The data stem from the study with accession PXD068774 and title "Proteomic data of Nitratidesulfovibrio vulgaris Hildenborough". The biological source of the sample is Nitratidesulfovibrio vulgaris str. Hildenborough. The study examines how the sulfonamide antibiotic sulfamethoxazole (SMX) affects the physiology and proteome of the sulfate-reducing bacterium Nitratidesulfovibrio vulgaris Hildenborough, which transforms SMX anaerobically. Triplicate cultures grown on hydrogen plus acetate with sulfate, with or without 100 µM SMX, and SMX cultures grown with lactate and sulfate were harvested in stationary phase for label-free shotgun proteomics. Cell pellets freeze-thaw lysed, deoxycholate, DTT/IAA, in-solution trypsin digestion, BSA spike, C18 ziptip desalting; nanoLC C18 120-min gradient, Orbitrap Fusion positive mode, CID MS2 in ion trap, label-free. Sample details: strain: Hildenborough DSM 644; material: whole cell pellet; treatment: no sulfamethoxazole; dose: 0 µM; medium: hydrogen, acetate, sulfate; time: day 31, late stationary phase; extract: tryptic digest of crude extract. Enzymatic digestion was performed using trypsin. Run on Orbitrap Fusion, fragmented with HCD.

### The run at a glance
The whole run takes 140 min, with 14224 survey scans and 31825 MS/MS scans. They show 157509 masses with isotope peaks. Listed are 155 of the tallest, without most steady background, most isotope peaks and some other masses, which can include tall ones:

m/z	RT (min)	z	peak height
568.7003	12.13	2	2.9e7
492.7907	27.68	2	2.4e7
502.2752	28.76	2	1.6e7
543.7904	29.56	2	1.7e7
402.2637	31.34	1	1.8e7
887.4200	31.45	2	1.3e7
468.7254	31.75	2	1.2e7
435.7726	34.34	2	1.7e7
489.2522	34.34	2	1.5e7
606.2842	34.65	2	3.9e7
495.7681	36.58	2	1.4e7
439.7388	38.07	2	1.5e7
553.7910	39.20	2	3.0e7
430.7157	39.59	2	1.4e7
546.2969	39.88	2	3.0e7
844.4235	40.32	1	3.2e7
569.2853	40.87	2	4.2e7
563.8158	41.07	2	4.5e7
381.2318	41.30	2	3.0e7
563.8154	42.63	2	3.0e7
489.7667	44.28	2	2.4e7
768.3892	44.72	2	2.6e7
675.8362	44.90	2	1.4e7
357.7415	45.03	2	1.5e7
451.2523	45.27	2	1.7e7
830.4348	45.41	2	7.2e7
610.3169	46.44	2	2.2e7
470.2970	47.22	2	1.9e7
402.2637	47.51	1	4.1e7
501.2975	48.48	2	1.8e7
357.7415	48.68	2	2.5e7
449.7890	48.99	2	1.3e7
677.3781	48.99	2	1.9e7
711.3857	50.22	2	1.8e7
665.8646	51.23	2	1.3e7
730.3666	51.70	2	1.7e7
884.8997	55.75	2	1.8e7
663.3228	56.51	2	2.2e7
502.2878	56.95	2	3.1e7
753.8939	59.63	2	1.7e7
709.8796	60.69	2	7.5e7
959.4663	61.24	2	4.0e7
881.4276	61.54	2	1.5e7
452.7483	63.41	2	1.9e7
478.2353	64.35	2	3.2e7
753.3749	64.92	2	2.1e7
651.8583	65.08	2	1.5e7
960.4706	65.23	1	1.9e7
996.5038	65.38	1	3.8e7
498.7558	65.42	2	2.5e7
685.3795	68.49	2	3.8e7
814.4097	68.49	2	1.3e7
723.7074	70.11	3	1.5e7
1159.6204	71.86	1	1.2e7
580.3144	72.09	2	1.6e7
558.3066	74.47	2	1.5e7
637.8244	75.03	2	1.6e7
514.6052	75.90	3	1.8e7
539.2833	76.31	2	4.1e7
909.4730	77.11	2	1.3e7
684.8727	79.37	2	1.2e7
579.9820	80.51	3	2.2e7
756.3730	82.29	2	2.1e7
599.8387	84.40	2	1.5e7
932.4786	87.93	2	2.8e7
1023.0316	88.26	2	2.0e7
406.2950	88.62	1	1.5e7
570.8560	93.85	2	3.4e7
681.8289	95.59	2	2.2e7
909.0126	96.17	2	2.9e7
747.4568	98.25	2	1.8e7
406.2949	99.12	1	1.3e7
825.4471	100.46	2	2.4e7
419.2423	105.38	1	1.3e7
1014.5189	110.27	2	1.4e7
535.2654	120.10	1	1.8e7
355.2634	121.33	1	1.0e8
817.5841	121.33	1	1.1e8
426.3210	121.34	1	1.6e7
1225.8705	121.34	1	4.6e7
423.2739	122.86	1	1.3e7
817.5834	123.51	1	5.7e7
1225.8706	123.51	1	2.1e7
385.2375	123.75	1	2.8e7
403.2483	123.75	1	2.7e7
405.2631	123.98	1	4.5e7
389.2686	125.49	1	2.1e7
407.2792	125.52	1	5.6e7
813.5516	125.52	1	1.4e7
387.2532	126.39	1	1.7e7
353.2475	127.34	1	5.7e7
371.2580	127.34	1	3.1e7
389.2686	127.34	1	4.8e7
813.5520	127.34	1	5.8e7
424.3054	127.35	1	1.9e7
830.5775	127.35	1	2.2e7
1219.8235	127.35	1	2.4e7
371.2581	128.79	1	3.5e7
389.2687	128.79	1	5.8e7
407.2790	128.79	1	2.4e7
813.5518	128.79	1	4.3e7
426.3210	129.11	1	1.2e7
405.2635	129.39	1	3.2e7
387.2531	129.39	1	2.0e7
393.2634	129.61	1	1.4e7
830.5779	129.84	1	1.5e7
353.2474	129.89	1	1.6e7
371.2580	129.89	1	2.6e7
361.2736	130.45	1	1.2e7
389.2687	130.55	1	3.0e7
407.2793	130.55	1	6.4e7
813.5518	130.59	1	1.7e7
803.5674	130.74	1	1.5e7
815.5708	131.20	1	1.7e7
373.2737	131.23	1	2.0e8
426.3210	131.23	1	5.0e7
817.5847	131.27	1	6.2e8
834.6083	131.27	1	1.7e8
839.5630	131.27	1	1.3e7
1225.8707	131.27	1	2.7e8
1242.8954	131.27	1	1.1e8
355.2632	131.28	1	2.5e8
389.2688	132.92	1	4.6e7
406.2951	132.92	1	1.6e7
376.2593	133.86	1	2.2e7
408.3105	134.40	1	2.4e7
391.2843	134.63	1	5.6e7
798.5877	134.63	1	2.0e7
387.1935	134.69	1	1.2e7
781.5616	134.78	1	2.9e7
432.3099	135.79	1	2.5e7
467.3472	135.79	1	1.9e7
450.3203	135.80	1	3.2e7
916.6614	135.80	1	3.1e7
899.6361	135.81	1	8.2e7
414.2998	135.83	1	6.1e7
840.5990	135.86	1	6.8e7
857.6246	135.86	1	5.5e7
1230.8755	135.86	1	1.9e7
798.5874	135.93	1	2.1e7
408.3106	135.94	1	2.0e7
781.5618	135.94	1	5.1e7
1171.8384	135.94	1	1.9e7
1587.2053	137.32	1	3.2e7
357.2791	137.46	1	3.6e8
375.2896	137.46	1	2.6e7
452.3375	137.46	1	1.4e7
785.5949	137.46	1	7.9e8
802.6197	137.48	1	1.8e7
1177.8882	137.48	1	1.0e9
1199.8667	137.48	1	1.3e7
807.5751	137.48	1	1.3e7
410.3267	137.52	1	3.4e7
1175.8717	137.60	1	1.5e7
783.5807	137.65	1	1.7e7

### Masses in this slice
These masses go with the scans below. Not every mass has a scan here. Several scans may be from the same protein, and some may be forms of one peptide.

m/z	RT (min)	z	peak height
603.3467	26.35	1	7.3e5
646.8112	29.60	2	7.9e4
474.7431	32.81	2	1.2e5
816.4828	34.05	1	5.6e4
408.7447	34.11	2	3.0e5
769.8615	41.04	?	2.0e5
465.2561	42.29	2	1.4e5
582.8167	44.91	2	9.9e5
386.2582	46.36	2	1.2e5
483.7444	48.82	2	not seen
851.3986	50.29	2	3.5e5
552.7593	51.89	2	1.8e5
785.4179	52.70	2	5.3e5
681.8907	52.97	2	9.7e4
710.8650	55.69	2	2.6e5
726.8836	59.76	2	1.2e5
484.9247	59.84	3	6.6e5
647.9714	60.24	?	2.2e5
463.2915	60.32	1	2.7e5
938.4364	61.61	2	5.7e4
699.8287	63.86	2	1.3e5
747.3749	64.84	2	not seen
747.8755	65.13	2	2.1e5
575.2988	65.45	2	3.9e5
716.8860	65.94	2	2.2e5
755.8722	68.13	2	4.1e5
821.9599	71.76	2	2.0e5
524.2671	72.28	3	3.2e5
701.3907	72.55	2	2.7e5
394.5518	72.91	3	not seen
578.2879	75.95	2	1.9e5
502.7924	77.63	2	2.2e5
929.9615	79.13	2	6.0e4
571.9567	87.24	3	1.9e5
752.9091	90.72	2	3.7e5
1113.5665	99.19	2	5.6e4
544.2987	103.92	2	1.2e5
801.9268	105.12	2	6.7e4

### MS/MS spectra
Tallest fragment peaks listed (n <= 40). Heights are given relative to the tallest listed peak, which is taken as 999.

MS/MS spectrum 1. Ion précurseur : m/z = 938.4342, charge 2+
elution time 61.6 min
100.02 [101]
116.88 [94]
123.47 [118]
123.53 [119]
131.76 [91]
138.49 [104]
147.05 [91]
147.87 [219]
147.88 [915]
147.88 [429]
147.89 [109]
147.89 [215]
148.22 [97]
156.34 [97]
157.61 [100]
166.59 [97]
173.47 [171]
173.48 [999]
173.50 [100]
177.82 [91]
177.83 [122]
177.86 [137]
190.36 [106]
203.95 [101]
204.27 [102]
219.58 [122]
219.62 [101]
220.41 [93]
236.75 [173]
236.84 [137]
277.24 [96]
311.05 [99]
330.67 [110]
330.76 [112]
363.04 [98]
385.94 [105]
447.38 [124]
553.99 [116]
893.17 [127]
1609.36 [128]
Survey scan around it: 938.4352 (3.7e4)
Possible peptides: not identified

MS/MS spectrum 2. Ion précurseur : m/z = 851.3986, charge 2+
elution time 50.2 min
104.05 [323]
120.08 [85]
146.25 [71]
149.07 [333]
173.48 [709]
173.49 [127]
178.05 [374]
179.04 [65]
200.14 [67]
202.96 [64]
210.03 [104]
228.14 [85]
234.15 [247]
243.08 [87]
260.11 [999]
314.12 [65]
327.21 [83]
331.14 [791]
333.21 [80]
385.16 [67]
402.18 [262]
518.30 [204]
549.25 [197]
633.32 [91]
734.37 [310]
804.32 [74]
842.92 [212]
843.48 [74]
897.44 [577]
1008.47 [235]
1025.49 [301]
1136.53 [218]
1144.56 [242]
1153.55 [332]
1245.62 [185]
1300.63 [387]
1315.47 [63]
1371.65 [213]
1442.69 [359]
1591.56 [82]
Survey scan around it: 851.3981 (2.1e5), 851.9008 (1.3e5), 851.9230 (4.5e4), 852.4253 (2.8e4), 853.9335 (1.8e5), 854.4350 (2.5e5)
Possible peptides:
1. MQAAFQQYTDNAVSK (prob. 99%)
Source protein: Vitamin B12-dependent ribonucleotide reductase (DVU_3379, Q725P5)
Peak labels:
| m/z | ion |
|---|---|
| 234.15 | y(2) +SK |
| 333.21 | y(3) +V |
| 518.30 | y(5) +NA |
| 633.32 | y(6) +D |
| 734.37 | y(7) +T |
| 897.44 | y(8) +Y |
| 1025.49 | y(9) +Q |
| 1153.55 | y(10) +Q |
| 1300.63 | y(11) +F |
| 1371.65 | y(12) +A |
| 1442.69 | y(13) +A |
| 260.11 | b(2) +MQ |
| 331.14 | b(3) +A |
| 402.18 | b(4) +A |
| 549.25 | b(5) +F |
| 1008.47 | y(9)-NH3 |
| 1136.53 | y(10)-NH3 |
| 243.08 | b(2)-NH3 |
| 314.12 | b(3)-NH3 |
| 385.16 | b(4)-NH3 |
| 104.05 | immonium M |
| 120.08 | immonium F |

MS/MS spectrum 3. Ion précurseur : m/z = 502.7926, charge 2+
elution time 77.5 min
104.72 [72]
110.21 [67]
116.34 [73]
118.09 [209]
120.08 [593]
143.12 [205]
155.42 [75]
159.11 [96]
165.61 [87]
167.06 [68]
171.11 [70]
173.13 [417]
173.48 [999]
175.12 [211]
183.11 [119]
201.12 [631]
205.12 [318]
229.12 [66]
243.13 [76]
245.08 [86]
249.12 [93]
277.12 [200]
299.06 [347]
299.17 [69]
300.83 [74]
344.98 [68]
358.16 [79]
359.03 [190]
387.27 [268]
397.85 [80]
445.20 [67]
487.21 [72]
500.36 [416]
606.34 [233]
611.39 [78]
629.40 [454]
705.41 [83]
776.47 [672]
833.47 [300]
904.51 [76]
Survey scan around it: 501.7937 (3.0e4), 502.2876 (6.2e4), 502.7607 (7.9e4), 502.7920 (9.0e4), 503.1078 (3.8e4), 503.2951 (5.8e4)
Possible peptides:
1. EVFELLVR (prob. 99%)
Source protein: Vitamin B12-dependent ribonucleotide reductase (DVU_3379, Q725P5)
Peak labels:
| m/z | ion |
|---|---|
| 175.12 | y(1) +R |
| 387.27 | y(3) +LV |
| 500.36 | y(4) +L |
| 629.40 | y(5) +E |
| 776.47 | y(6) +F |
| 229.12 | b(2) +EV |
| 611.39 | y(5)-H2O |
| 201.12 | a(2) |
| 243.13 | int. EL |
| 249.12 | int. FE-CO |
| 277.12 | int. FE |
| 120.08 | immonium F |
Looks chimeric with: VAGAVGFNLR, 2+, precursor 502.29. Ions: b(2) 171.11, b(4) 299.17, y(5) 606.34, y(6) 705.41, y(8) 833.47, y(9) 904.51

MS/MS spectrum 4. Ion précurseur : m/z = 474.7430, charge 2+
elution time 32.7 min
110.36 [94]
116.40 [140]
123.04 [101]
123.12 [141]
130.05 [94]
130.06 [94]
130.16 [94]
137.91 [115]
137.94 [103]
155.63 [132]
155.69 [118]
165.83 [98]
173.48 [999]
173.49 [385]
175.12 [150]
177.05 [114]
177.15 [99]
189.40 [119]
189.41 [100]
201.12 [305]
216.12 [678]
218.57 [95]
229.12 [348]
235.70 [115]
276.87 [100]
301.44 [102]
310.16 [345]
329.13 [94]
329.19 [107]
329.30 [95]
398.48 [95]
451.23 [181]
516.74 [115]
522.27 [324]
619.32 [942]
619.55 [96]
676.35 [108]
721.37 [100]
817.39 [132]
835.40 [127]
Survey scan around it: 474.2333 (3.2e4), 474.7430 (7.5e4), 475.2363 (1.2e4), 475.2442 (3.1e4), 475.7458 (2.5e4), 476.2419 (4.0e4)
Possible peptides:
1. LDTPAFER (prob. 99%)
Source protein: Transferase, hexapeptide repeat family (DVU_0347, Q72F67)
Peak labels:
| m/z | ion |
|---|---|
| 175.12 | y(1) +R |
| 451.23 | y(3) +FE |
| 522.27 | y(4) +A |
| 619.32 | y(5) +P |
| 310.16 | y(5)++ |
| 835.40 | y(7) +DT |
| 229.12 | b(2) +LD |
| 817.39 | y(7)-H2O |
| 201.12 | a(2) |

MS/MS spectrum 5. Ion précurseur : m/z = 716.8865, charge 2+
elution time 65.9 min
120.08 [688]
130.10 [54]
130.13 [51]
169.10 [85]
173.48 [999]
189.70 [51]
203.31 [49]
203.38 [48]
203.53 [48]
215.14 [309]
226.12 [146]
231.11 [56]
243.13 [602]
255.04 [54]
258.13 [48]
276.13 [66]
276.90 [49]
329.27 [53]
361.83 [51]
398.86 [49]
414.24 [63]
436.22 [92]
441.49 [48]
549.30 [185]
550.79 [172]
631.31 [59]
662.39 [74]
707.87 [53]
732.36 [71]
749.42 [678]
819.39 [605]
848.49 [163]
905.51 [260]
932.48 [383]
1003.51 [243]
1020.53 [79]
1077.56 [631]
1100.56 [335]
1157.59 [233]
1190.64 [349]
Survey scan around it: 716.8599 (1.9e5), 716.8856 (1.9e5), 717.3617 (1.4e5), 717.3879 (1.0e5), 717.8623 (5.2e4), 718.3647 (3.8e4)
Possible peptides:
1. IELGDGVSIISSSR (prob. 99%)
Source protein: Transferase, hexapeptide repeat family (DVU_0347, Q72F67)
Peak labels:
| m/z | ion |
|---|---|
| 436.22 | y(4) |
| 549.30 | y(5) +I |
| 662.39 | y(6) +I |
| 749.42 | y(7) +S |
| 848.49 | y(8) +V |
| 905.51 | y(9) +G |
| 1020.53 | y(10) +D |
| 1077.56 | y(11) +G |
| 1190.64 | y(12) +L |
| 243.13 | b(2) +IE |
| 1003.51 | y(10)-NH3 |
| 215.14 | a(2) |
| 707.87 | precursor-H2O++ |
Looks chimeric with: GAFGPALSTTYGYK, 2+, precursor 716.86. Ions: b(3) 276.13, y(5) 631.31, y(6) 732.36, y(7) 819.39, y(8) 932.48, y(10) 1100.56, y(11) 1157.59

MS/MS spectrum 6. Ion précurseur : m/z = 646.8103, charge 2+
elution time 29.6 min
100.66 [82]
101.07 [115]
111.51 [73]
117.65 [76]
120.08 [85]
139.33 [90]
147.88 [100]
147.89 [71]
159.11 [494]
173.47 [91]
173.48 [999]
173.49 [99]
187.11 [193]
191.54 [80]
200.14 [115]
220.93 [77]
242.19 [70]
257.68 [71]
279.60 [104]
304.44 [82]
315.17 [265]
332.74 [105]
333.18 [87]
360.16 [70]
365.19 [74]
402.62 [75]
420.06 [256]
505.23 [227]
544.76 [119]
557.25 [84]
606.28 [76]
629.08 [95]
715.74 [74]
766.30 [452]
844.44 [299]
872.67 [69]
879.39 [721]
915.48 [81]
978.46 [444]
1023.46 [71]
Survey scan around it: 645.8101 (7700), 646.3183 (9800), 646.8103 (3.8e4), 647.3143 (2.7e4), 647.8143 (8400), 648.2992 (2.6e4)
Possible peptides:
1. SVQVLC[Carbamidomethyl]TGDGEK (prob. 99%)
Source protein: Vitamin B12-dependent ribonucleotide reductase (DVU_3379, Q725P5)
Peak labels:
| m/z | ion |
|---|---|
| 333.18 | y(3) +GEK |
| 505.23 | y(5) +GD |
| 606.28 | y(6) +T |
| 766.30 | y(7) +C[Carbamidomethyl] |
| 879.39 | y(8) +L |
| 978.46 | y(9) +V |
| 187.11 | b(2) +SV |
| 315.17 | b(3) +Q |
| 544.76 | y(10)-H2O++ |
| 159.11 | a(2) |
| 101.07 | immonium Q |

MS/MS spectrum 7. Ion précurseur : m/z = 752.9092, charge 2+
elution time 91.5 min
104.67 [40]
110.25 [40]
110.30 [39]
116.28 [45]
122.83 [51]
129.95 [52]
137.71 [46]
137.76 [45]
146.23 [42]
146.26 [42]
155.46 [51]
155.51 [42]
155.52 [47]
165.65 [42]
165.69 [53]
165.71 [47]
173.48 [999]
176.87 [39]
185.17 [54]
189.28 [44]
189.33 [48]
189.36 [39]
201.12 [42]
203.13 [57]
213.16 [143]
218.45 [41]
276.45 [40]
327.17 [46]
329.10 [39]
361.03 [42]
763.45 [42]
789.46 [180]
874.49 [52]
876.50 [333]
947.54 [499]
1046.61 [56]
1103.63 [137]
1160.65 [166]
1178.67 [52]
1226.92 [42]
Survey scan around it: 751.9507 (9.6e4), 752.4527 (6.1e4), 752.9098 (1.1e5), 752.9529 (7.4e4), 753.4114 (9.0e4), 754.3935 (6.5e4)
Possible peptides:
1. VGSTGGVASGPISFLR (prob. 90%)
Source protein: Vitamin B12-dependent ribonucleotide reductase (DVU_3379, Q725P5)
Peak labels:
| m/z | ion |
|---|---|
| 789.46 | y(7) |
| 876.50 | y(8) +S |
| 947.54 | y(9) +A |
| 1046.61 | y(10) +V |
| 1103.63 | y(11) +G |
| 1160.65 | y(12) +G |
| 327.17 | b(4)-H2O |

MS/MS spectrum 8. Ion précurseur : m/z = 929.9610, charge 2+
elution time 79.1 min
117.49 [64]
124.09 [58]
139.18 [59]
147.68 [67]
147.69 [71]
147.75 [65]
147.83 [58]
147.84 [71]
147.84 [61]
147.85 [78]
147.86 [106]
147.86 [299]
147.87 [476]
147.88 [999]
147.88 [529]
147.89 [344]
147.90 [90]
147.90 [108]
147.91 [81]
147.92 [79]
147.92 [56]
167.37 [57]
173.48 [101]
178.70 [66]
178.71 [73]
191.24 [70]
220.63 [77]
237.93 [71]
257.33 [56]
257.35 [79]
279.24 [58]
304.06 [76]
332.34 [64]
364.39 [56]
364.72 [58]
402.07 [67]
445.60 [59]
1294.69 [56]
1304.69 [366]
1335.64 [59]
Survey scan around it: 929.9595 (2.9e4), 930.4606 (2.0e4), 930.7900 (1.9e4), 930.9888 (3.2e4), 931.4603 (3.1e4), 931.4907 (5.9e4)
Possible peptides:
1. [Acetyl]-NPTEIVQASSSEEAARK (prob. 25%)
2. NPTEIVQASSSEEAARK[Acetyl] (prob. 5%)
Too few site-determining ions to place the modification firmly.
Source protein: Transposase, putative (DVU_0584, Q72EJ4), if the peptide is right
Peak labels, taking the likeliest candidate: -

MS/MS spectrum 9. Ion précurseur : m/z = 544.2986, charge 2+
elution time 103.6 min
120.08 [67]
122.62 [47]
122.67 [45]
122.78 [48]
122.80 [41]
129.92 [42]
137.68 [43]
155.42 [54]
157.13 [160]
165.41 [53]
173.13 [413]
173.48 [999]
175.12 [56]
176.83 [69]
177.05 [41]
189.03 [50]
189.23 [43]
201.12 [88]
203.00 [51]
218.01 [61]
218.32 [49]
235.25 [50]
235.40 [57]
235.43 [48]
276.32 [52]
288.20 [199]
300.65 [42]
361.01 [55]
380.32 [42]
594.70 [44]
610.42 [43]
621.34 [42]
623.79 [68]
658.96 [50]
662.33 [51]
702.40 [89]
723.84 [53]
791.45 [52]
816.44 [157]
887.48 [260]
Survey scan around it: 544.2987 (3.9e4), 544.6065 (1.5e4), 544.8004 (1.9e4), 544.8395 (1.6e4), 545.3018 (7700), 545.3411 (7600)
Possible peptides:
1. SLANWLDLR (prob. 99%)
Source protein: Pyridine nucleotide-disulfide oxidoreductase (DVU_1613, Q72BM2)
Peak labels:
| m/z | ion |
|---|---|
| 175.12 | y(1) +R |
| 288.20 | y(2) +L |
| 702.40 | y(5) +WLD |
| 816.44 | y(6) +N |
| 887.48 | y(7) +A |
| 201.12 | b(2) +SL |
| 173.13 | a(2) |

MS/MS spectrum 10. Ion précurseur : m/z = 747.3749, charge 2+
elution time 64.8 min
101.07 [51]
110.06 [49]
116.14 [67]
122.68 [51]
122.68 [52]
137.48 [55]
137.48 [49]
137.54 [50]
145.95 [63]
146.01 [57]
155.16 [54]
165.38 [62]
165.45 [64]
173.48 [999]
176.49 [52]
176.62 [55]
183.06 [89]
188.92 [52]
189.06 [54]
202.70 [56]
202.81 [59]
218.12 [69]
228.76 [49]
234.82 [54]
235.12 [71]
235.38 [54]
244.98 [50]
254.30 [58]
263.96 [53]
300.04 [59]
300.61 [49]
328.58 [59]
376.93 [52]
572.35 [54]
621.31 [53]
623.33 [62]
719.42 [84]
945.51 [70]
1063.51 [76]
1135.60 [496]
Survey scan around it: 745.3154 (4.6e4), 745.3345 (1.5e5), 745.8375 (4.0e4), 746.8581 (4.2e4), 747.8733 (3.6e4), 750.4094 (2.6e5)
Possible peptides:
1. ETQPGDFFIVQGR (prob. 50%)
Source protein: Periplasmic [NiFe] hydrogenase large subunit (hynA-2, Q728S7), if the peptide is right
Peak labels:
| m/z | ion |
|---|---|
| 572.35 | y(5) |
| 719.42 | y(6) +F |
| 1135.60 | y(10) |
| 623.33 | y(11)-H2O++ |
| 101.07 | immonium Q |

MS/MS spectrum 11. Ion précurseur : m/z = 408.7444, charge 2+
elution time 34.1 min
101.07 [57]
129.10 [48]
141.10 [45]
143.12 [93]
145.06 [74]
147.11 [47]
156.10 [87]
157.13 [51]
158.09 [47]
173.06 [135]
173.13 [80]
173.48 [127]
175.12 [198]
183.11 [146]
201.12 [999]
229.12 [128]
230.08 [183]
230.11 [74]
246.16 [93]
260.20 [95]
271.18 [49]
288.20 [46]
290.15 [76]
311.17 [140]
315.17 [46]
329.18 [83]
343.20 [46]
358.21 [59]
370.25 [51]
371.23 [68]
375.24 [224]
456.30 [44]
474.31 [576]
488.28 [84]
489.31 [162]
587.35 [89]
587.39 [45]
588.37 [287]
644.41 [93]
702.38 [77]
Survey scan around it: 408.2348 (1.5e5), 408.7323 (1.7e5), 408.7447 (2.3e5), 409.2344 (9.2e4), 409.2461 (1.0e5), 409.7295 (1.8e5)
Possible peptides:
1. DIVTQLK (prob. 95%)
Source protein: Vitamin B12-dependent ribonucleotide reductase (DVU_3379, Q725P5)
Peak labels:
| m/z | ion |
|---|---|
| 147.11 | y(1) +K |
| 260.20 | y(2) +L |
| 489.31 | y(4) +TQ |
| 588.37 | y(5) +V |
| 229.12 | b(2) +DI |
| 129.10 | y(1)-H2O |
| 370.25 | y(3)-H2O |
| 371.23 | y(3)-NH3 |
| 201.12 | a(2) |
| 311.17 | int. VTQ-H2O |
| 329.18 | int. VTQ |
| 343.20 | int. TQL |
| 101.07 | immonium Q |

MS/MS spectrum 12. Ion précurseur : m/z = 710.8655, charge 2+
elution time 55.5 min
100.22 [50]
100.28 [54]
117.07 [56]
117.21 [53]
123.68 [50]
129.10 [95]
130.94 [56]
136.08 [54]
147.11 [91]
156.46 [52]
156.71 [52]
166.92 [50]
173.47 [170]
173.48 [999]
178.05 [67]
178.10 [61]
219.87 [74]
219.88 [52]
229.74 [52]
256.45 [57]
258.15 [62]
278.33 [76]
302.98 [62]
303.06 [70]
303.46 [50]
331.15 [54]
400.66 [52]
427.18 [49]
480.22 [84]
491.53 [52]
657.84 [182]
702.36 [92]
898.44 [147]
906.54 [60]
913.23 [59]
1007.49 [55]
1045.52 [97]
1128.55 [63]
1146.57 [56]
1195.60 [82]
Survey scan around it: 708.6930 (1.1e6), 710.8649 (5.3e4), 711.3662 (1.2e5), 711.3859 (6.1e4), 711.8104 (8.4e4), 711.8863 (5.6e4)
Possible peptides:
1. [Gln->pyro-Glu]-QRPDVVYGFTQK (prob. 90%)
Source protein: Vitamin B12-dependent ribonucleotide reductase (DVU_3379, Q725P5)
Peak labels:
| m/z | ion |
|---|---|
| 147.11 | y(1) +K |
| 480.22 | b(4) |
| 898.44 | b(8) |
| 1045.52 | b(9) +F |
| 1146.57 | b(10) +T |
| 129.10 | y(1)-H2O |
| 258.15 | y(2)-NH3 |
| 1128.55 | b(10)-H2O |
| 702.36 | precursor-NH3++ |
| 136.08 | immonium Y |

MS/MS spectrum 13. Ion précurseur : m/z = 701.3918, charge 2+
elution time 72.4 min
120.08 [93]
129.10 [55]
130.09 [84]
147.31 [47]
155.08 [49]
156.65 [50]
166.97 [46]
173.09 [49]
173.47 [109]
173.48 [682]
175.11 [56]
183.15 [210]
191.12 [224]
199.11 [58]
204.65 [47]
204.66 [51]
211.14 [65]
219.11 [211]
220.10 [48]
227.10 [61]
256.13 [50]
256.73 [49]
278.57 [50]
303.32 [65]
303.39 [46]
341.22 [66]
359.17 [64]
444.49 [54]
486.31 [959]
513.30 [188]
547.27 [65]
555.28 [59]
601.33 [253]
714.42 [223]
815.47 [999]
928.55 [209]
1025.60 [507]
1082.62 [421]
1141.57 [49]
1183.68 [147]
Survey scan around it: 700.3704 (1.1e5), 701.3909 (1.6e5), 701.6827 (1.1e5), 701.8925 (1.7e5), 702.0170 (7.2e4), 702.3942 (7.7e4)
Possible peptides:
1. AFTGPITIDPITR (prob. 99%)
Source protein: Periplasmic [NiFe] hydrogenase large subunit (hynA-2, Q728S7)
Peak labels:
| m/z | ion |
|---|---|
| 486.31 | y(4) |
| 601.33 | y(5) +D |
| 714.42 | y(6) +I |
| 815.47 | y(7) +T |
| 928.55 | y(8) +I |
| 1025.60 | y(9) +P |
| 513.30 | y(9)++ |
| 1082.62 | y(10) +G |
| 1183.68 | y(11) +T |
| 219.11 | b(2) +AF |
| 359.17 | b(4)-H2O |
| 191.12 | a(2) |
| 155.08 | int. GP |
| 183.15 | int. PI-CO |
| 211.14 | int. PI |
| 256.13 | int. TGP |
| 120.08 | immonium F |

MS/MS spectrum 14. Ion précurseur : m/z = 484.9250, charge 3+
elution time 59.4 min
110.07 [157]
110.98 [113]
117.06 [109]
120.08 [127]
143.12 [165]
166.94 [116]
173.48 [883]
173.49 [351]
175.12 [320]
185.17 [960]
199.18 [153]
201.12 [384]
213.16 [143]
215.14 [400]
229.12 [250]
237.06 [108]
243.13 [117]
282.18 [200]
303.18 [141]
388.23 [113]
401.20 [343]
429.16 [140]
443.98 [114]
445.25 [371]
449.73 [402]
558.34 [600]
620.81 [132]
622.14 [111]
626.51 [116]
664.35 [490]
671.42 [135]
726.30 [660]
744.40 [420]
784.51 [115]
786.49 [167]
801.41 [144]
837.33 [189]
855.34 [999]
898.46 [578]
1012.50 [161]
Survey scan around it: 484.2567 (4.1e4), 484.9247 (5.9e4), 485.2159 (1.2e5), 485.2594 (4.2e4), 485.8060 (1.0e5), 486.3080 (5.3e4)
Possible peptides:
1. LVEVNPHFEAAAR (prob. 99%)
Source protein: Vitamin B12-dependent ribonucleotide reductase (DVU_3379, Q725P5)
Peak labels:
| m/z | ion |
|---|---|
| 175.12 | y(1) +R |
| 388.23 | y(4) +AAA |
| 664.35 | y(6) +FE |
| 801.41 | y(7) +H |
| 401.20 | y(7)++ |
| 898.46 | y(8) +P |
| 449.73 | y(8)++ |
| 1012.50 | y(9) +N |
| 620.81 | y(11)++ +EV |
| 213.16 | b(2) +LV |
| 185.17 | a(2) |
| 110.07 | immonium H |
| 120.08 | immonium F |
Looks chimeric with: VSLILAAAGR, 2+, precursor 485.81. Ions: y(3) 303.18, y(5) 445.25, y(6) 558.34, y(7) 671.42, y(8) 784.51

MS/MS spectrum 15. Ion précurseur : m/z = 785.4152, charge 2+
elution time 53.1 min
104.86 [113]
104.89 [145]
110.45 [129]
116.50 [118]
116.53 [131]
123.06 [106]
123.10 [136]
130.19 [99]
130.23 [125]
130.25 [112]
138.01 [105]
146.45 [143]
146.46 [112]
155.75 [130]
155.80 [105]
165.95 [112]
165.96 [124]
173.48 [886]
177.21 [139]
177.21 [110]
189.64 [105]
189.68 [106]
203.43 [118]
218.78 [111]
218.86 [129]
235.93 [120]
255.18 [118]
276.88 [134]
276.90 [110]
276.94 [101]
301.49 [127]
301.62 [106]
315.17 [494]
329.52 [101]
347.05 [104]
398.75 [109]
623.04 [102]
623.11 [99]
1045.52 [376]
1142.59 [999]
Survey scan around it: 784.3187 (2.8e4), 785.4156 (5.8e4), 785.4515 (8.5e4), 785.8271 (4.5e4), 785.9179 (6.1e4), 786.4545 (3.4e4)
Possible peptides:
1. TVNLPNNATIEDIR (prob. 45%)
Source protein: Vitamin B12-dependent ribonucleotide reductase (DVU_3379, Q725P5), if the peptide is right
Peak labels:
| m/z | ion |
|---|---|
| 1045.52 | y(9) |
| 1142.59 | y(10) +P |
| 315.17 | b(3) +TVN |

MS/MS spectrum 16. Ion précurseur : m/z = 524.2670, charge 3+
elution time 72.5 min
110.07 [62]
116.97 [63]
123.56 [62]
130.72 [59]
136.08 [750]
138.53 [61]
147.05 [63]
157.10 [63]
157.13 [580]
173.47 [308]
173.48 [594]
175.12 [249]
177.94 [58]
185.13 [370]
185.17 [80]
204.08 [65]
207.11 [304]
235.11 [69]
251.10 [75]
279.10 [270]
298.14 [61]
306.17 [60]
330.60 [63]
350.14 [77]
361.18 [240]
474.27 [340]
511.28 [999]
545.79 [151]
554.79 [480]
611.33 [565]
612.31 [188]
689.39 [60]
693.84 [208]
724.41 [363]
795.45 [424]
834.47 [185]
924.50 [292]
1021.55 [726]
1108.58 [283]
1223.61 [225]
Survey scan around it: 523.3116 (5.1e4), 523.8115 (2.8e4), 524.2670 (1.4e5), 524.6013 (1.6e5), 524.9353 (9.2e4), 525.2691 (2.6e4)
Possible peptides:
1. IAYDSPEALHLGER (prob. 99%)
Source protein: Vitamin B12-dependent ribonucleotide reductase (DVU_3379, Q725P5)
Peak labels:
| m/z | ion |
|---|---|
| 175.12 | y(1) +R |
| 361.18 | y(3) +GE |
| 474.27 | y(4) +L |
| 611.33 | y(5) +H |
| 306.17 | y(5)++ |
| 724.41 | y(6) +L |
| 795.45 | y(7) +A |
| 924.50 | y(8) +E |
| 1021.55 | y(9) +P |
| 511.28 | y(9)++ |
| 1108.58 | y(10) +S |
| 554.79 | y(10)++ |
| 1223.61 | y(11) +D |
| 612.31 | y(11)++ |
| 693.84 | y(12)++ +Y |
| 185.13 | b(2) +IA |
| 545.79 | y(10)-H2O++ |
| 157.13 | a(2) |
| 207.11 | int. AY-CO |
| 235.11 | int. AY |
| 251.10 | int. YD-CO |
| 279.10 | int. YD |
| 298.14 | int. PEA |
| 350.14 | int. AYD |
| 110.07 | immonium H |
| 136.08 | immonium Y |

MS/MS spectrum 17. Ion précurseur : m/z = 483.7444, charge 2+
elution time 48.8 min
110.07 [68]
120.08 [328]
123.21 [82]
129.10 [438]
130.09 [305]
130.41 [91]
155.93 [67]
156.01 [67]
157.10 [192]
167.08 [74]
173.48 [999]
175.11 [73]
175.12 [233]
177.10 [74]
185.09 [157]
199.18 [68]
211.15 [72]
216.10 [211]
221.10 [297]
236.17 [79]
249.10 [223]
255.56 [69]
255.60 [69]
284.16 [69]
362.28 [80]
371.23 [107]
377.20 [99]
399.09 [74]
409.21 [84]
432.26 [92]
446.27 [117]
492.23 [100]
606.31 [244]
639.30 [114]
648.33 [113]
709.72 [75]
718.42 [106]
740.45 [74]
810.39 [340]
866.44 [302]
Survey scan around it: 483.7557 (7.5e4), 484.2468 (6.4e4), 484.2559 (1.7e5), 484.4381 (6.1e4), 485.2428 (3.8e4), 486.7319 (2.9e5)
Possible peptides:
1. GVGFC[Carbamidomethyl]AVTR (prob. 80%)
Source protein: Periplasmic [NiFe] hydrogenase large subunit (hynA-2, Q728S7), if the peptide is right
Peak labels:
| m/z | ion |
|---|---|
| 175.12 | y(1) +R |
| 446.27 | y(4) +AVT |
| 606.31 | y(5) +C[Carbamidomethyl] |
| 810.39 | y(7) +GF |
| 157.10 | b(2) +GV |
| 129.10 | a(2) |
| 120.08 | immonium F |

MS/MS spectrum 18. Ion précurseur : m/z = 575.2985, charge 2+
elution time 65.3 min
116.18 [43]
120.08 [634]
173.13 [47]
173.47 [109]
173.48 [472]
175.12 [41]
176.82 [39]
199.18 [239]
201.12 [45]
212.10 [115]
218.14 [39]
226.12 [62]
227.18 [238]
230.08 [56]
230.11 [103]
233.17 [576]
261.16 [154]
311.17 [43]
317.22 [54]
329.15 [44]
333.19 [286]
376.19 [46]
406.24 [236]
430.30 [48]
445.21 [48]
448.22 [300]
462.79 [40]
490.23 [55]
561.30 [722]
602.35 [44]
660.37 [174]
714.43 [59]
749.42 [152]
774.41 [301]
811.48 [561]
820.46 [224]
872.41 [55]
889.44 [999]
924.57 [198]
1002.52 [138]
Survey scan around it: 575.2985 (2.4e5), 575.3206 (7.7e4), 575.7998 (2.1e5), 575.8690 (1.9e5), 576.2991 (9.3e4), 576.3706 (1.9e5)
Possible peptides:
1. FLDNVIDASR (prob. 99%)
Source protein: Vitamin B12-dependent ribonucleotide reductase (DVU_3379, Q725P5)
Peak labels:
| m/z | ion |
|---|---|
| 175.12 | y(1) +R |
| 333.19 | y(3) +AS |
| 448.22 | y(4) +D |
| 561.30 | y(5) +I |
| 660.37 | y(6) +V |
| 774.41 | y(7) +N |
| 889.44 | y(8) +D |
| 1002.52 | y(9) +L |
| 261.16 | b(2) +FL |
| 376.19 | b(3) +D |
| 490.23 | b(4) +N |
| 872.41 | y(8)-NH3 |
| 233.17 | a(2) |
| 230.08 | int. DN |
| 329.15 | int. DNV |
| 120.08 | immonium F |
Looks chimeric with: GATVAFGDIGLK, 2+, precursor 574.82. Ions: b(3) 230.11, y(3) 317.22, y(4) 430.30, y(6) 602.35, y(7) 749.42, y(8) 820.46

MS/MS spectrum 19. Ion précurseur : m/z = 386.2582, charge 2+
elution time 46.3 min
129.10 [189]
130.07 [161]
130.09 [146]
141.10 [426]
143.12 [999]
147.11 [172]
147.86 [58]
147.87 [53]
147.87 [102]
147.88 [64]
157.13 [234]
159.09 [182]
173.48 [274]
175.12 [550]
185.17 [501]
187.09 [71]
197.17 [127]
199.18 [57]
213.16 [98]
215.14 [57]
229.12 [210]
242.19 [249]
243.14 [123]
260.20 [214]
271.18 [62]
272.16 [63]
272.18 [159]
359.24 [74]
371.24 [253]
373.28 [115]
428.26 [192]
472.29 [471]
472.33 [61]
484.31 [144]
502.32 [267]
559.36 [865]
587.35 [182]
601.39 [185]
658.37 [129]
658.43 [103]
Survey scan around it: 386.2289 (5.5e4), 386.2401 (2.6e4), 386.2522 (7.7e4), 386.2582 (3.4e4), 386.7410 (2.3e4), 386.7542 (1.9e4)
Possible peptides:
1. LVSLALR (prob. 99%)
Source protein: Vitamin B12-dependent ribonucleotide reductase (DVU_3379, Q725P5)
Peak labels:
| m/z | ion |
|---|---|
| 175.12 | y(1) +R |
| 359.24 | y(3) +AL |
| 472.33 | y(4) +L |
| 559.36 | y(5) +S |
| 658.43 | y(6) +V |
| 213.16 | b(2) +LV |
| 484.31 | b(5) +SLA |
| 271.18 | y(2)-NH3 |
| 185.17 | a(2) |
| 272.16 | int. SLA |

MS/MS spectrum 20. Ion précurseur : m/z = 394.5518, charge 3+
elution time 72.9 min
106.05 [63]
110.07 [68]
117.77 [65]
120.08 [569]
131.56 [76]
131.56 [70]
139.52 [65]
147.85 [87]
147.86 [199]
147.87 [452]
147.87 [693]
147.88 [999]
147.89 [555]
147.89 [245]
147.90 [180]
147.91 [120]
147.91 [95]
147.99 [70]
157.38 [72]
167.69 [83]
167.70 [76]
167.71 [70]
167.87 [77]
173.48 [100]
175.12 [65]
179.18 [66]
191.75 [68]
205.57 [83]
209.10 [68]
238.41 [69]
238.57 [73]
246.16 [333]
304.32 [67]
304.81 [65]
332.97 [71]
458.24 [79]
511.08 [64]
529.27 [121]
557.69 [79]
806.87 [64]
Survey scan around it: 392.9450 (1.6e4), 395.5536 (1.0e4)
Possible peptides:
1. FAILAHAPDAR (prob. 55%)
Source protein: Transposase, putative (DVU_0584, Q72EJ4), if the peptide is right
Peak labels:
| m/z | ion |
|---|---|
| 175.12 | y(1) +R |
| 246.16 | y(2) +A |
| 458.24 | y(4) +PD |
| 529.27 | y(5) +A |
| 110.07 | immonium H |
| 120.08 | immonium F |

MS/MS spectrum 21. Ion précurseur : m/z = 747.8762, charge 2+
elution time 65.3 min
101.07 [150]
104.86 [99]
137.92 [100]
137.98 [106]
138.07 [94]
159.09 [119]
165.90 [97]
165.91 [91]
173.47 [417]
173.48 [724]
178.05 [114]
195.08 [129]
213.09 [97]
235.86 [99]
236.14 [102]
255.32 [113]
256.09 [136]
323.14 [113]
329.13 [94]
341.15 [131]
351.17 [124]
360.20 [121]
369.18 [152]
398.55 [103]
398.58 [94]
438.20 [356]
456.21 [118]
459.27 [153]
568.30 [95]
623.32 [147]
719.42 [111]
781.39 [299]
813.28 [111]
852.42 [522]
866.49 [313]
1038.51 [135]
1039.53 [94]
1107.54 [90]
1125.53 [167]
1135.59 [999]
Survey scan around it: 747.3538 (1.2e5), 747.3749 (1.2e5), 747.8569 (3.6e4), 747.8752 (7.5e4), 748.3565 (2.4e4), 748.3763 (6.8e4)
Possible peptides:
1. ETQPGDFFIVQGR via the M+1 peak (prob. 99%)
Source protein: Periplasmic [NiFe] hydrogenase large subunit (hynA-2, Q728S7)
Peak labels:
| m/z | ion |
|---|---|
| 360.20 | y(3) +QGR |
| 459.27 | y(4) +V |
| 719.42 | y(6) +FI |
| 866.49 | y(7) +F |
| 1135.59 | y(10) +PGD |
| 568.30 | y(10)++ |
| 456.21 | b(4) |
| 623.32 | y(11)-H2O++ |
| 213.09 | b(2)-H2O |
| 341.15 | b(3)-H2O |
| 438.20 | b(4)-H2O |
| 101.07 | immonium Q |

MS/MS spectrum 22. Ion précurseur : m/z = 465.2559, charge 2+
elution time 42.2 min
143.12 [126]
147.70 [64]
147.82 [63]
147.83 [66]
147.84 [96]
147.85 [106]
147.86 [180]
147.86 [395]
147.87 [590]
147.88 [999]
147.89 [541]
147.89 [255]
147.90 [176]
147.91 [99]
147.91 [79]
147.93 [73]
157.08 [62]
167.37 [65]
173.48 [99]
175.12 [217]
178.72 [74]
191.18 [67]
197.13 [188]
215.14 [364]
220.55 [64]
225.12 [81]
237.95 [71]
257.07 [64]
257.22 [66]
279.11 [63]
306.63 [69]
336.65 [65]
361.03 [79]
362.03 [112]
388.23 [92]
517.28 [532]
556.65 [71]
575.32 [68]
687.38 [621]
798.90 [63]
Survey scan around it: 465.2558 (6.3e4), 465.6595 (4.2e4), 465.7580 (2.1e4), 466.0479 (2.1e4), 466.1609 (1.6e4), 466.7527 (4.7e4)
Possible peptides:
1. ELGLENVR (prob. 95%)
Source protein: Pyridine nucleotide-disulfide oxidoreductase (DVU_1613, Q72BM2)
Peak labels:
| m/z | ion |
|---|---|
| 175.12 | y(1) +R |
| 388.23 | y(3) +NV |
| 517.28 | y(4) +E |
| 687.38 | y(6) +GL |
| 225.12 | b(2)-H2O |
| 215.14 | a(2) |

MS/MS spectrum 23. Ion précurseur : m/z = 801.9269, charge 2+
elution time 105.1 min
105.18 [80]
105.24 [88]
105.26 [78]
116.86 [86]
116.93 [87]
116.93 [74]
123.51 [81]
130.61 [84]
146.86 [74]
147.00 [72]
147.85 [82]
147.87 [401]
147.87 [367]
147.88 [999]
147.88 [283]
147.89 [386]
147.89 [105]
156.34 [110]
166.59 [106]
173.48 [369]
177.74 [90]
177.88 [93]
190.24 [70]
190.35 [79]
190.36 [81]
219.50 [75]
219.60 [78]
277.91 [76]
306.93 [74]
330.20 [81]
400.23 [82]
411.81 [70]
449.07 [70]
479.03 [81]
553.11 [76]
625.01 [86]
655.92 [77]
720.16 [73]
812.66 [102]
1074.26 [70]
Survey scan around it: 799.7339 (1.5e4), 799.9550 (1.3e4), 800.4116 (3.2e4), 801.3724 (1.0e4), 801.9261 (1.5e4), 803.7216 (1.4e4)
Possible peptides: none found

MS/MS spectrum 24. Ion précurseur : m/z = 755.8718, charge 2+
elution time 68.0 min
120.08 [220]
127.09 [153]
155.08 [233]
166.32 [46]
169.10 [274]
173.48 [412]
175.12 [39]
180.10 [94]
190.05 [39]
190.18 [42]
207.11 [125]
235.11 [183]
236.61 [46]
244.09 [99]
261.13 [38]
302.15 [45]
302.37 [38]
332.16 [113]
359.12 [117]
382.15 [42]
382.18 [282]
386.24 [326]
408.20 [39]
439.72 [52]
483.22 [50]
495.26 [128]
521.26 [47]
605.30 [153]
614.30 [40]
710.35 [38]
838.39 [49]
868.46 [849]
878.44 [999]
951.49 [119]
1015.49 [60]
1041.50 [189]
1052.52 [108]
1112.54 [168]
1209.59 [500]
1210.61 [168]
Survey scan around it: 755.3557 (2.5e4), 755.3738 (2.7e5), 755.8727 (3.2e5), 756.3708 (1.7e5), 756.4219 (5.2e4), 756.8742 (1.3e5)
Possible peptides:
1. GPFPAYPASTFAER (prob. 99%)
Source protein: Vitamin B12-dependent ribonucleotide reductase (DVU_3379, Q725P5)
Peak labels:
| m/z | ion |
|---|---|
| 175.12 | y(1) +R |
| 710.35 | y(6) |
| 878.44 | y(8) +PA |
| 439.72 | y(8)++ |
| 1041.50 | y(9) +Y |
| 521.26 | y(9)++ |
| 1112.54 | y(10) +A |
| 1209.59 | y(11) +P |
| 605.30 | y(11)++ |
| 155.08 | b(2) +GP |
| 302.15 | b(3) +F |
| 127.09 | a(2) |
| 169.10 | int. PA |
| 332.16 | int. PAY |
| 120.08 | immonium F |
Looks chimeric with: SFFLM[Oxidation]PGEAQPAAK, 2+, precursor 755.37. Ions: b(2) 235.11, b(3) 382.18, y(4) 386.24, b(4) 495.26, y(9) 868.46, y(10) 1015.49

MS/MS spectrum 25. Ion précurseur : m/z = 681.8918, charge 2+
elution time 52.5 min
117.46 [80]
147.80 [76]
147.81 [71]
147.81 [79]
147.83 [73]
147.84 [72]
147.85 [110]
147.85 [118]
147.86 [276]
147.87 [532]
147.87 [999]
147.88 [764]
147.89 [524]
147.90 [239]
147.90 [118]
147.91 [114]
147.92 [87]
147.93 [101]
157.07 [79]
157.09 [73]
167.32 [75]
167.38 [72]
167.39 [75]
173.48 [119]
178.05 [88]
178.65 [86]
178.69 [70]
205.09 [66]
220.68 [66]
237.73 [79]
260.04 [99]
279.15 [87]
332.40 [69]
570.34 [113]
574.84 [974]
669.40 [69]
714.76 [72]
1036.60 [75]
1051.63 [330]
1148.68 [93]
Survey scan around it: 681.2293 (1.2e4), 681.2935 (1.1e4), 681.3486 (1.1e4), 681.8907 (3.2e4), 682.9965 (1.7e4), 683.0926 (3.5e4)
Possible peptides:
1. DVPPATLVAGVPAR (prob. 90%)
Source protein: Transferase, hexapeptide repeat family (DVU_0347, Q72F67)
Peak labels:
| m/z | ion |
|---|---|
| 570.34 | y(6) |
| 669.40 | y(7) +V |
| 1051.63 | y(11) |
| 1148.68 | y(12) +P |
| 574.84 | y(12)++ |

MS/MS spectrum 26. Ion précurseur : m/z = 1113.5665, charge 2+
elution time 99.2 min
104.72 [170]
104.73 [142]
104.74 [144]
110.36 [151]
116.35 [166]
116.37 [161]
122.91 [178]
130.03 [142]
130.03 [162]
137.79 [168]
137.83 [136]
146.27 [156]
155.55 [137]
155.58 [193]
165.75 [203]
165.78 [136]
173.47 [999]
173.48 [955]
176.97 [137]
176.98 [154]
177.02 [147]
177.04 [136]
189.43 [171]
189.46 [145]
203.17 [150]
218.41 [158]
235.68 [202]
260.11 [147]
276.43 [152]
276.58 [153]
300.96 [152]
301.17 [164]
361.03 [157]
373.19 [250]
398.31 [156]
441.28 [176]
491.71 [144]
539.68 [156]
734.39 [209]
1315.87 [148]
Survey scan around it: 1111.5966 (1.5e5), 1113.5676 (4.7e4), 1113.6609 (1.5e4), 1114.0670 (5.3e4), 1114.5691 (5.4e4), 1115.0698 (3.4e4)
Possible peptides: unassigned

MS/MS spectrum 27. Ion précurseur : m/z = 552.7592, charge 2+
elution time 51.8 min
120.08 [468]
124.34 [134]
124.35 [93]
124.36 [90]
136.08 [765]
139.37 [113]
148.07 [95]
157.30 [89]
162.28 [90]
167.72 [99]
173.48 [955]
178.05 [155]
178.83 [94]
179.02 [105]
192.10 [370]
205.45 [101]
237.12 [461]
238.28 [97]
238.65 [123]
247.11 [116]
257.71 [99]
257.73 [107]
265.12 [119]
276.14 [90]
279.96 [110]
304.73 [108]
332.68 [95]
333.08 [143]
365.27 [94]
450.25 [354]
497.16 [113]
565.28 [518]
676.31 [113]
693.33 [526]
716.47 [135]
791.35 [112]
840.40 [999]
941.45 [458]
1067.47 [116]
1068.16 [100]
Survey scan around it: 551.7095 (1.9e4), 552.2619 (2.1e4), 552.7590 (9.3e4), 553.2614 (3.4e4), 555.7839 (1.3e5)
Possible peptides:
1. YTFQDFAGR (prob. 99%)
Source protein: Transposase, putative (DVU_0584, Q72EJ4)
Peak labels:
| m/z | ion |
|---|---|
| 450.25 | y(4) |
| 565.28 | y(5) +D |
| 693.33 | y(6) +Q |
| 840.40 | y(7) +F |
| 941.45 | y(8) +T |
| 265.12 | b(2) +YT |
| 676.31 | y(6)-NH3 |
| 247.11 | b(2)-H2O |
| 237.12 | a(2) |
| 120.08 | immonium F |
| 136.08 | immonium Y |

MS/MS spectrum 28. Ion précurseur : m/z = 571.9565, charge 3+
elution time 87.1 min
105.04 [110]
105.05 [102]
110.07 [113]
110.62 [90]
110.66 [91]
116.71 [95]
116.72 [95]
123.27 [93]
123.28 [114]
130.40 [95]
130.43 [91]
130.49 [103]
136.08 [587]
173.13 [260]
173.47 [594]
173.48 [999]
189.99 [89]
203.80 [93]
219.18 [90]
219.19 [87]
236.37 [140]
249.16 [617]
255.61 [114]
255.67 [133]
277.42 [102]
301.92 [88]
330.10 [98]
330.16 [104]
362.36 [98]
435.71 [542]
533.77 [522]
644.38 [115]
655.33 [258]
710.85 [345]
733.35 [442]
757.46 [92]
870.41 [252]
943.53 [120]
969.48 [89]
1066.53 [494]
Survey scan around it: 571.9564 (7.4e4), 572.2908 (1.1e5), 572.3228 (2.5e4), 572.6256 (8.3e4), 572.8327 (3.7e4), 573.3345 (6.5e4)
Possible peptides:
1. YLQGSVPVHGGSDLER (prob. 90%)
Source protein: Vitamin B12-dependent ribonucleotide reductase (DVU_3379, Q725P5)
Peak labels:
| m/z | ion |
|---|---|
| 733.35 | y(7) |
| 870.41 | y(8) +H |
| 435.71 | y(8)++ |
| 969.48 | y(9) +V |
| 1066.53 | y(10) +P |
| 533.77 | y(10)++ |
| 655.33 | y(13)++ +GSV |
| 330.16 | y(6)-NH3++ |
| 710.85 | y(14)-NH3++ |
| 249.16 | a(2) |
| 110.07 | immonium H |
| 136.08 | immonium Y |

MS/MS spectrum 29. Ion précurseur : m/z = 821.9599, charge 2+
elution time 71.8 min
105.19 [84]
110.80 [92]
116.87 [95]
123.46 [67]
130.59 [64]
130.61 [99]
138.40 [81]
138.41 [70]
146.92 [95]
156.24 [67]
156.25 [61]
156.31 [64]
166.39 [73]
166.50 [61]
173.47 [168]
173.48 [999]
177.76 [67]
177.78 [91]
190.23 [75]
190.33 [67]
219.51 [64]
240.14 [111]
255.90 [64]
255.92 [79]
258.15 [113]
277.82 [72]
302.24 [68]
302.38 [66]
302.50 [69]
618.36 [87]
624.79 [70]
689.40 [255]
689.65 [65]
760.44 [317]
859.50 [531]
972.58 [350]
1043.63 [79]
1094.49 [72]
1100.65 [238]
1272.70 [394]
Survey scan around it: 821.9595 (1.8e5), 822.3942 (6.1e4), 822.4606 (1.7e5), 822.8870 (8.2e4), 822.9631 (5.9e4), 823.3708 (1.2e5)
Possible peptides:
1. GVTIGDGAIVAAGSVVTR (prob. 99%)
Source protein: Transferase, hexapeptide repeat family (DVU_0347, Q72F67)
Peak labels:
| m/z | ion |
|---|---|
| 618.36 | y(6) |
| 689.40 | y(7) +A |
| 760.44 | y(8) +A |
| 859.50 | y(9) +V |
| 972.58 | y(10) +I |
| 1043.63 | y(11) +A |
| 1100.65 | y(12) +G |
| 1272.70 | y(14) +GD |
| 258.15 | b(3) +GVT |
| 240.14 | b(3)-H2O |

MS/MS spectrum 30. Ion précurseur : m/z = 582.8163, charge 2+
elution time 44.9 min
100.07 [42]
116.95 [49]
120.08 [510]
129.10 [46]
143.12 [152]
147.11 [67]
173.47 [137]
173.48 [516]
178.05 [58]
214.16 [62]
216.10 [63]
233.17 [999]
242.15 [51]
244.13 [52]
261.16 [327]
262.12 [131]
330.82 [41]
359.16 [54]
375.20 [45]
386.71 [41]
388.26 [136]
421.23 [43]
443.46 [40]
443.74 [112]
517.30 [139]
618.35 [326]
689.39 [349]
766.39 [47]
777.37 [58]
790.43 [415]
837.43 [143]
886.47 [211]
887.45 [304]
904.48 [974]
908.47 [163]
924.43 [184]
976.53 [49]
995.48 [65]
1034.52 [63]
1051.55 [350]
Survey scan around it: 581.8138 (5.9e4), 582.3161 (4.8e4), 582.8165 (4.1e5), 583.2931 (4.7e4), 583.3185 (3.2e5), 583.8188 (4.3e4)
Possible peptides:
1. IFNTATEQIK (prob. 99%)
Source protein: Vitamin B12-dependent ribonucleotide reductase (DVU_3379, Q725P5)
Peak labels:
| m/z | ion |
|---|---|
| 147.11 | y(1) +K |
| 388.26 | y(3) +QI |
| 517.30 | y(4) +E |
| 618.35 | y(5) +T |
| 689.39 | y(6) +A |
| 790.43 | y(7) +T |
| 904.48 | y(8) +N |
| 1051.55 | y(9) +F |
| 261.16 | b(2) +IF |
| 375.20 | b(3) +N |
| 129.10 | y(1)-H2O |
| 386.71 | y(7)-H2O++ |
| 886.47 | y(8)-H2O |
| 887.45 | y(8)-NH3 |
| 443.74 | y(8)-H2O++ |
| 1034.52 | y(9)-NH3 |
| 233.17 | a(2) |
| 214.16 | int. QI-CO |
| 216.10 | int. NT |
| 242.15 | int. QI |
| 262.12 | int. FN |
| 359.16 | int. TEQ |
| 120.08 | immonium F |

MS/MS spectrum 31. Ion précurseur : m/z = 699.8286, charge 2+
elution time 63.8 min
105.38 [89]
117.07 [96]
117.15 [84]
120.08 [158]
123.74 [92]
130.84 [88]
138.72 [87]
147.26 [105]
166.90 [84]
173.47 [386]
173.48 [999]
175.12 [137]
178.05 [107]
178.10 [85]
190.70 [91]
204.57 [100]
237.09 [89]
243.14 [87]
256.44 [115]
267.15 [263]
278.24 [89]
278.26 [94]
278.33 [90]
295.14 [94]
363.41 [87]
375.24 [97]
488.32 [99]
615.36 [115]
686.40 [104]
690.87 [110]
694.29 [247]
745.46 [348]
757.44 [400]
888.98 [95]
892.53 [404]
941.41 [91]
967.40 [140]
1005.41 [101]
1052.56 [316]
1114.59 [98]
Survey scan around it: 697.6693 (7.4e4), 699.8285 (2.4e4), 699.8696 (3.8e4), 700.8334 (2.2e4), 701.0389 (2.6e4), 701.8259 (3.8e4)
Possible peptides:
1. GC[Carbamidomethyl]EC[Carbamidomethyl]FGTVILSR (prob. 99%)
Source protein: Transferase, hexapeptide repeat family (DVU_0347, Q72F67)
Peak labels:
| m/z | ion |
|---|---|
| 175.12 | y(1) +R |
| 375.24 | y(3) +LS |
| 488.32 | y(4) +I |
| 745.46 | y(7) +GTV |
| 892.53 | y(8) +F |
| 1052.56 | y(9) +C[Carbamidomethyl] |
| 120.08 | immonium F |

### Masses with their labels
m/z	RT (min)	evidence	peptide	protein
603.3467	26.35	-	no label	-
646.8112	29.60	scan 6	SVQVLC[Carbamidomethyl]TGDGEK	Vitamin B12-dependent ribonucleotide reductase (Q725P5)
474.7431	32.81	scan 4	LDTPAFER	Transferase, hexapeptide repeat family (Q72F67)
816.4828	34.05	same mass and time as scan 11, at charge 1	DIVTQLK	Vitamin B12-dependent ribonucleotide reductase (Q725P5)
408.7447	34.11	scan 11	DIVTQLK	Vitamin B12-dependent ribonucleotide reductase (Q725P5)
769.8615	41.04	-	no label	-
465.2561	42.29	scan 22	ELGLENVR	Pyridine nucleotide-disulfide oxidoreductase (Q72BM2)
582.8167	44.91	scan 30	IFNTATEQIK	Vitamin B12-dependent ribonucleotide reductase (Q725P5)
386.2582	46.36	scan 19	LVSLALR	Vitamin B12-dependent ribonucleotide reductase (Q725P5)
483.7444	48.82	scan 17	GVGFC[Carbamidomethyl]AVTR (uncertain)	hynA-2, if the peptide is right
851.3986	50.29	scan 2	MQAAFQQYTDNAVSK	Vitamin B12-dependent ribonucleotide reductase (Q725P5)
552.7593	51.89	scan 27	YTFQDFAGR	Transposase, putative (Q72EJ4)
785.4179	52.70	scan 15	TVNLPNNATIEDIR (only a guess)	Vitamin B12-dependent ribonucleotide reductase (Q725P5), if the peptide is right
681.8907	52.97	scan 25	DVPPATLVAGVPAR	Transferase, hexapeptide repeat family (Q72F67)
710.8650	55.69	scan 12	[Gln->pyro-Glu]-QRPDVVYGFTQK	Vitamin B12-dependent ribonucleotide reductase (Q725P5)
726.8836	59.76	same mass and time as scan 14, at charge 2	LVEVNPHFEAAAR	Vitamin B12-dependent ribonucleotide reductase (Q725P5)
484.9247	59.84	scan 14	LVEVNPHFEAAAR	Vitamin B12-dependent ribonucleotide reductase (Q725P5)
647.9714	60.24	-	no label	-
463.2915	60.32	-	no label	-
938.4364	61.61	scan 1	no label	-
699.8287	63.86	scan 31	GC[Carbamidomethyl]EC[Carbamidomethyl]FGTVILSR	Transferase, hexapeptide repeat family (Q72F67)
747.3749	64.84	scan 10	ETQPGDFFIVQGR (uncertain)	hynA-2, if the peptide is right
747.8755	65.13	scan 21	ETQPGDFFIVQGR via the M+1 peak	hynA-2
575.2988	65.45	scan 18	FLDNVIDASR	Vitamin B12-dependent ribonucleotide reductase (Q725P5)
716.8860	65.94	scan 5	IELGDGVSIISSSR	Transferase, hexapeptide repeat family (Q72F67)
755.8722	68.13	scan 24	GPFPAYPASTFAER	Vitamin B12-dependent ribonucleotide reductase (Q725P5)
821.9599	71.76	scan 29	GVTIGDGAIVAAGSVVTR	Transferase, hexapeptide repeat family (Q72F67)
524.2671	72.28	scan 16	IAYDSPEALHLGER	Vitamin B12-dependent ribonucleotide reductase (Q725P5)
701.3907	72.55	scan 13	AFTGPITIDPITR	hynA-2
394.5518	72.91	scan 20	FAILAHAPDAR (uncertain)	Transposase, putative (Q72EJ4), if the peptide is right
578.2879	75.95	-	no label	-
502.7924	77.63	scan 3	EVFELLVR	Vitamin B12-dependent ribonucleotide reductase (Q725P5)
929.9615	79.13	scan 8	[Acetyl]-NPTEIVQASSSEEAARK (only a guess)	Transposase, putative (Q72EJ4), if the peptide is right
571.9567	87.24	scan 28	YLQGSVPVHGGSDLER	Vitamin B12-dependent ribonucleotide reductase (Q725P5)
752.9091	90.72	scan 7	VGSTGGVASGPISFLR	Vitamin B12-dependent ribonucleotide reductase (Q725P5)
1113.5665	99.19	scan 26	no label	-
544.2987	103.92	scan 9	SLANWLDLR	Pyridine nucleotide-disulfide oxidoreductase (Q72BM2)
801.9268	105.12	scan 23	no label	-

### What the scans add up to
- Scans 2, 3, 6, 7, 11, 12, 14, 16, 18, 19, 24, 28 and 30: 13 peptides of Vitamin B12-dependent ribonucleotide reductase (DVU_3379, Q725P5). These scans cover residues 169-194, 268-275, 361-370, 402-415, 436-449, 496-508, 555-569, 606-617, 631-642, 685-691, 698-704 and 734-749 of its 777 residues. Scan 15 may belong here too.
- Scans 4, 5, 25, 29 and 31: 5 peptides of Transferase, hexapeptide repeat family (DVU_0347, Q72F67). These scans cover residues 57-68, 74-87, 158-165 and 186-217 of its 223 residues.
- Scans 9 and 22: 2 peptides of Pyridine nucleotide-disulfide oxidoreductase (DVU_1613, Q72BM2). These scans cover residues 270-277 and 318-326 of its 343 residues.
- Scans 13 and 21: 2 peptides of Periplasmic [NiFe] hydrogenase large subunit (hynA-2, Q728S7). These scans cover residues 5-17 and 146-158 of its 549 residues. Scans 10 and 17 may belong here too.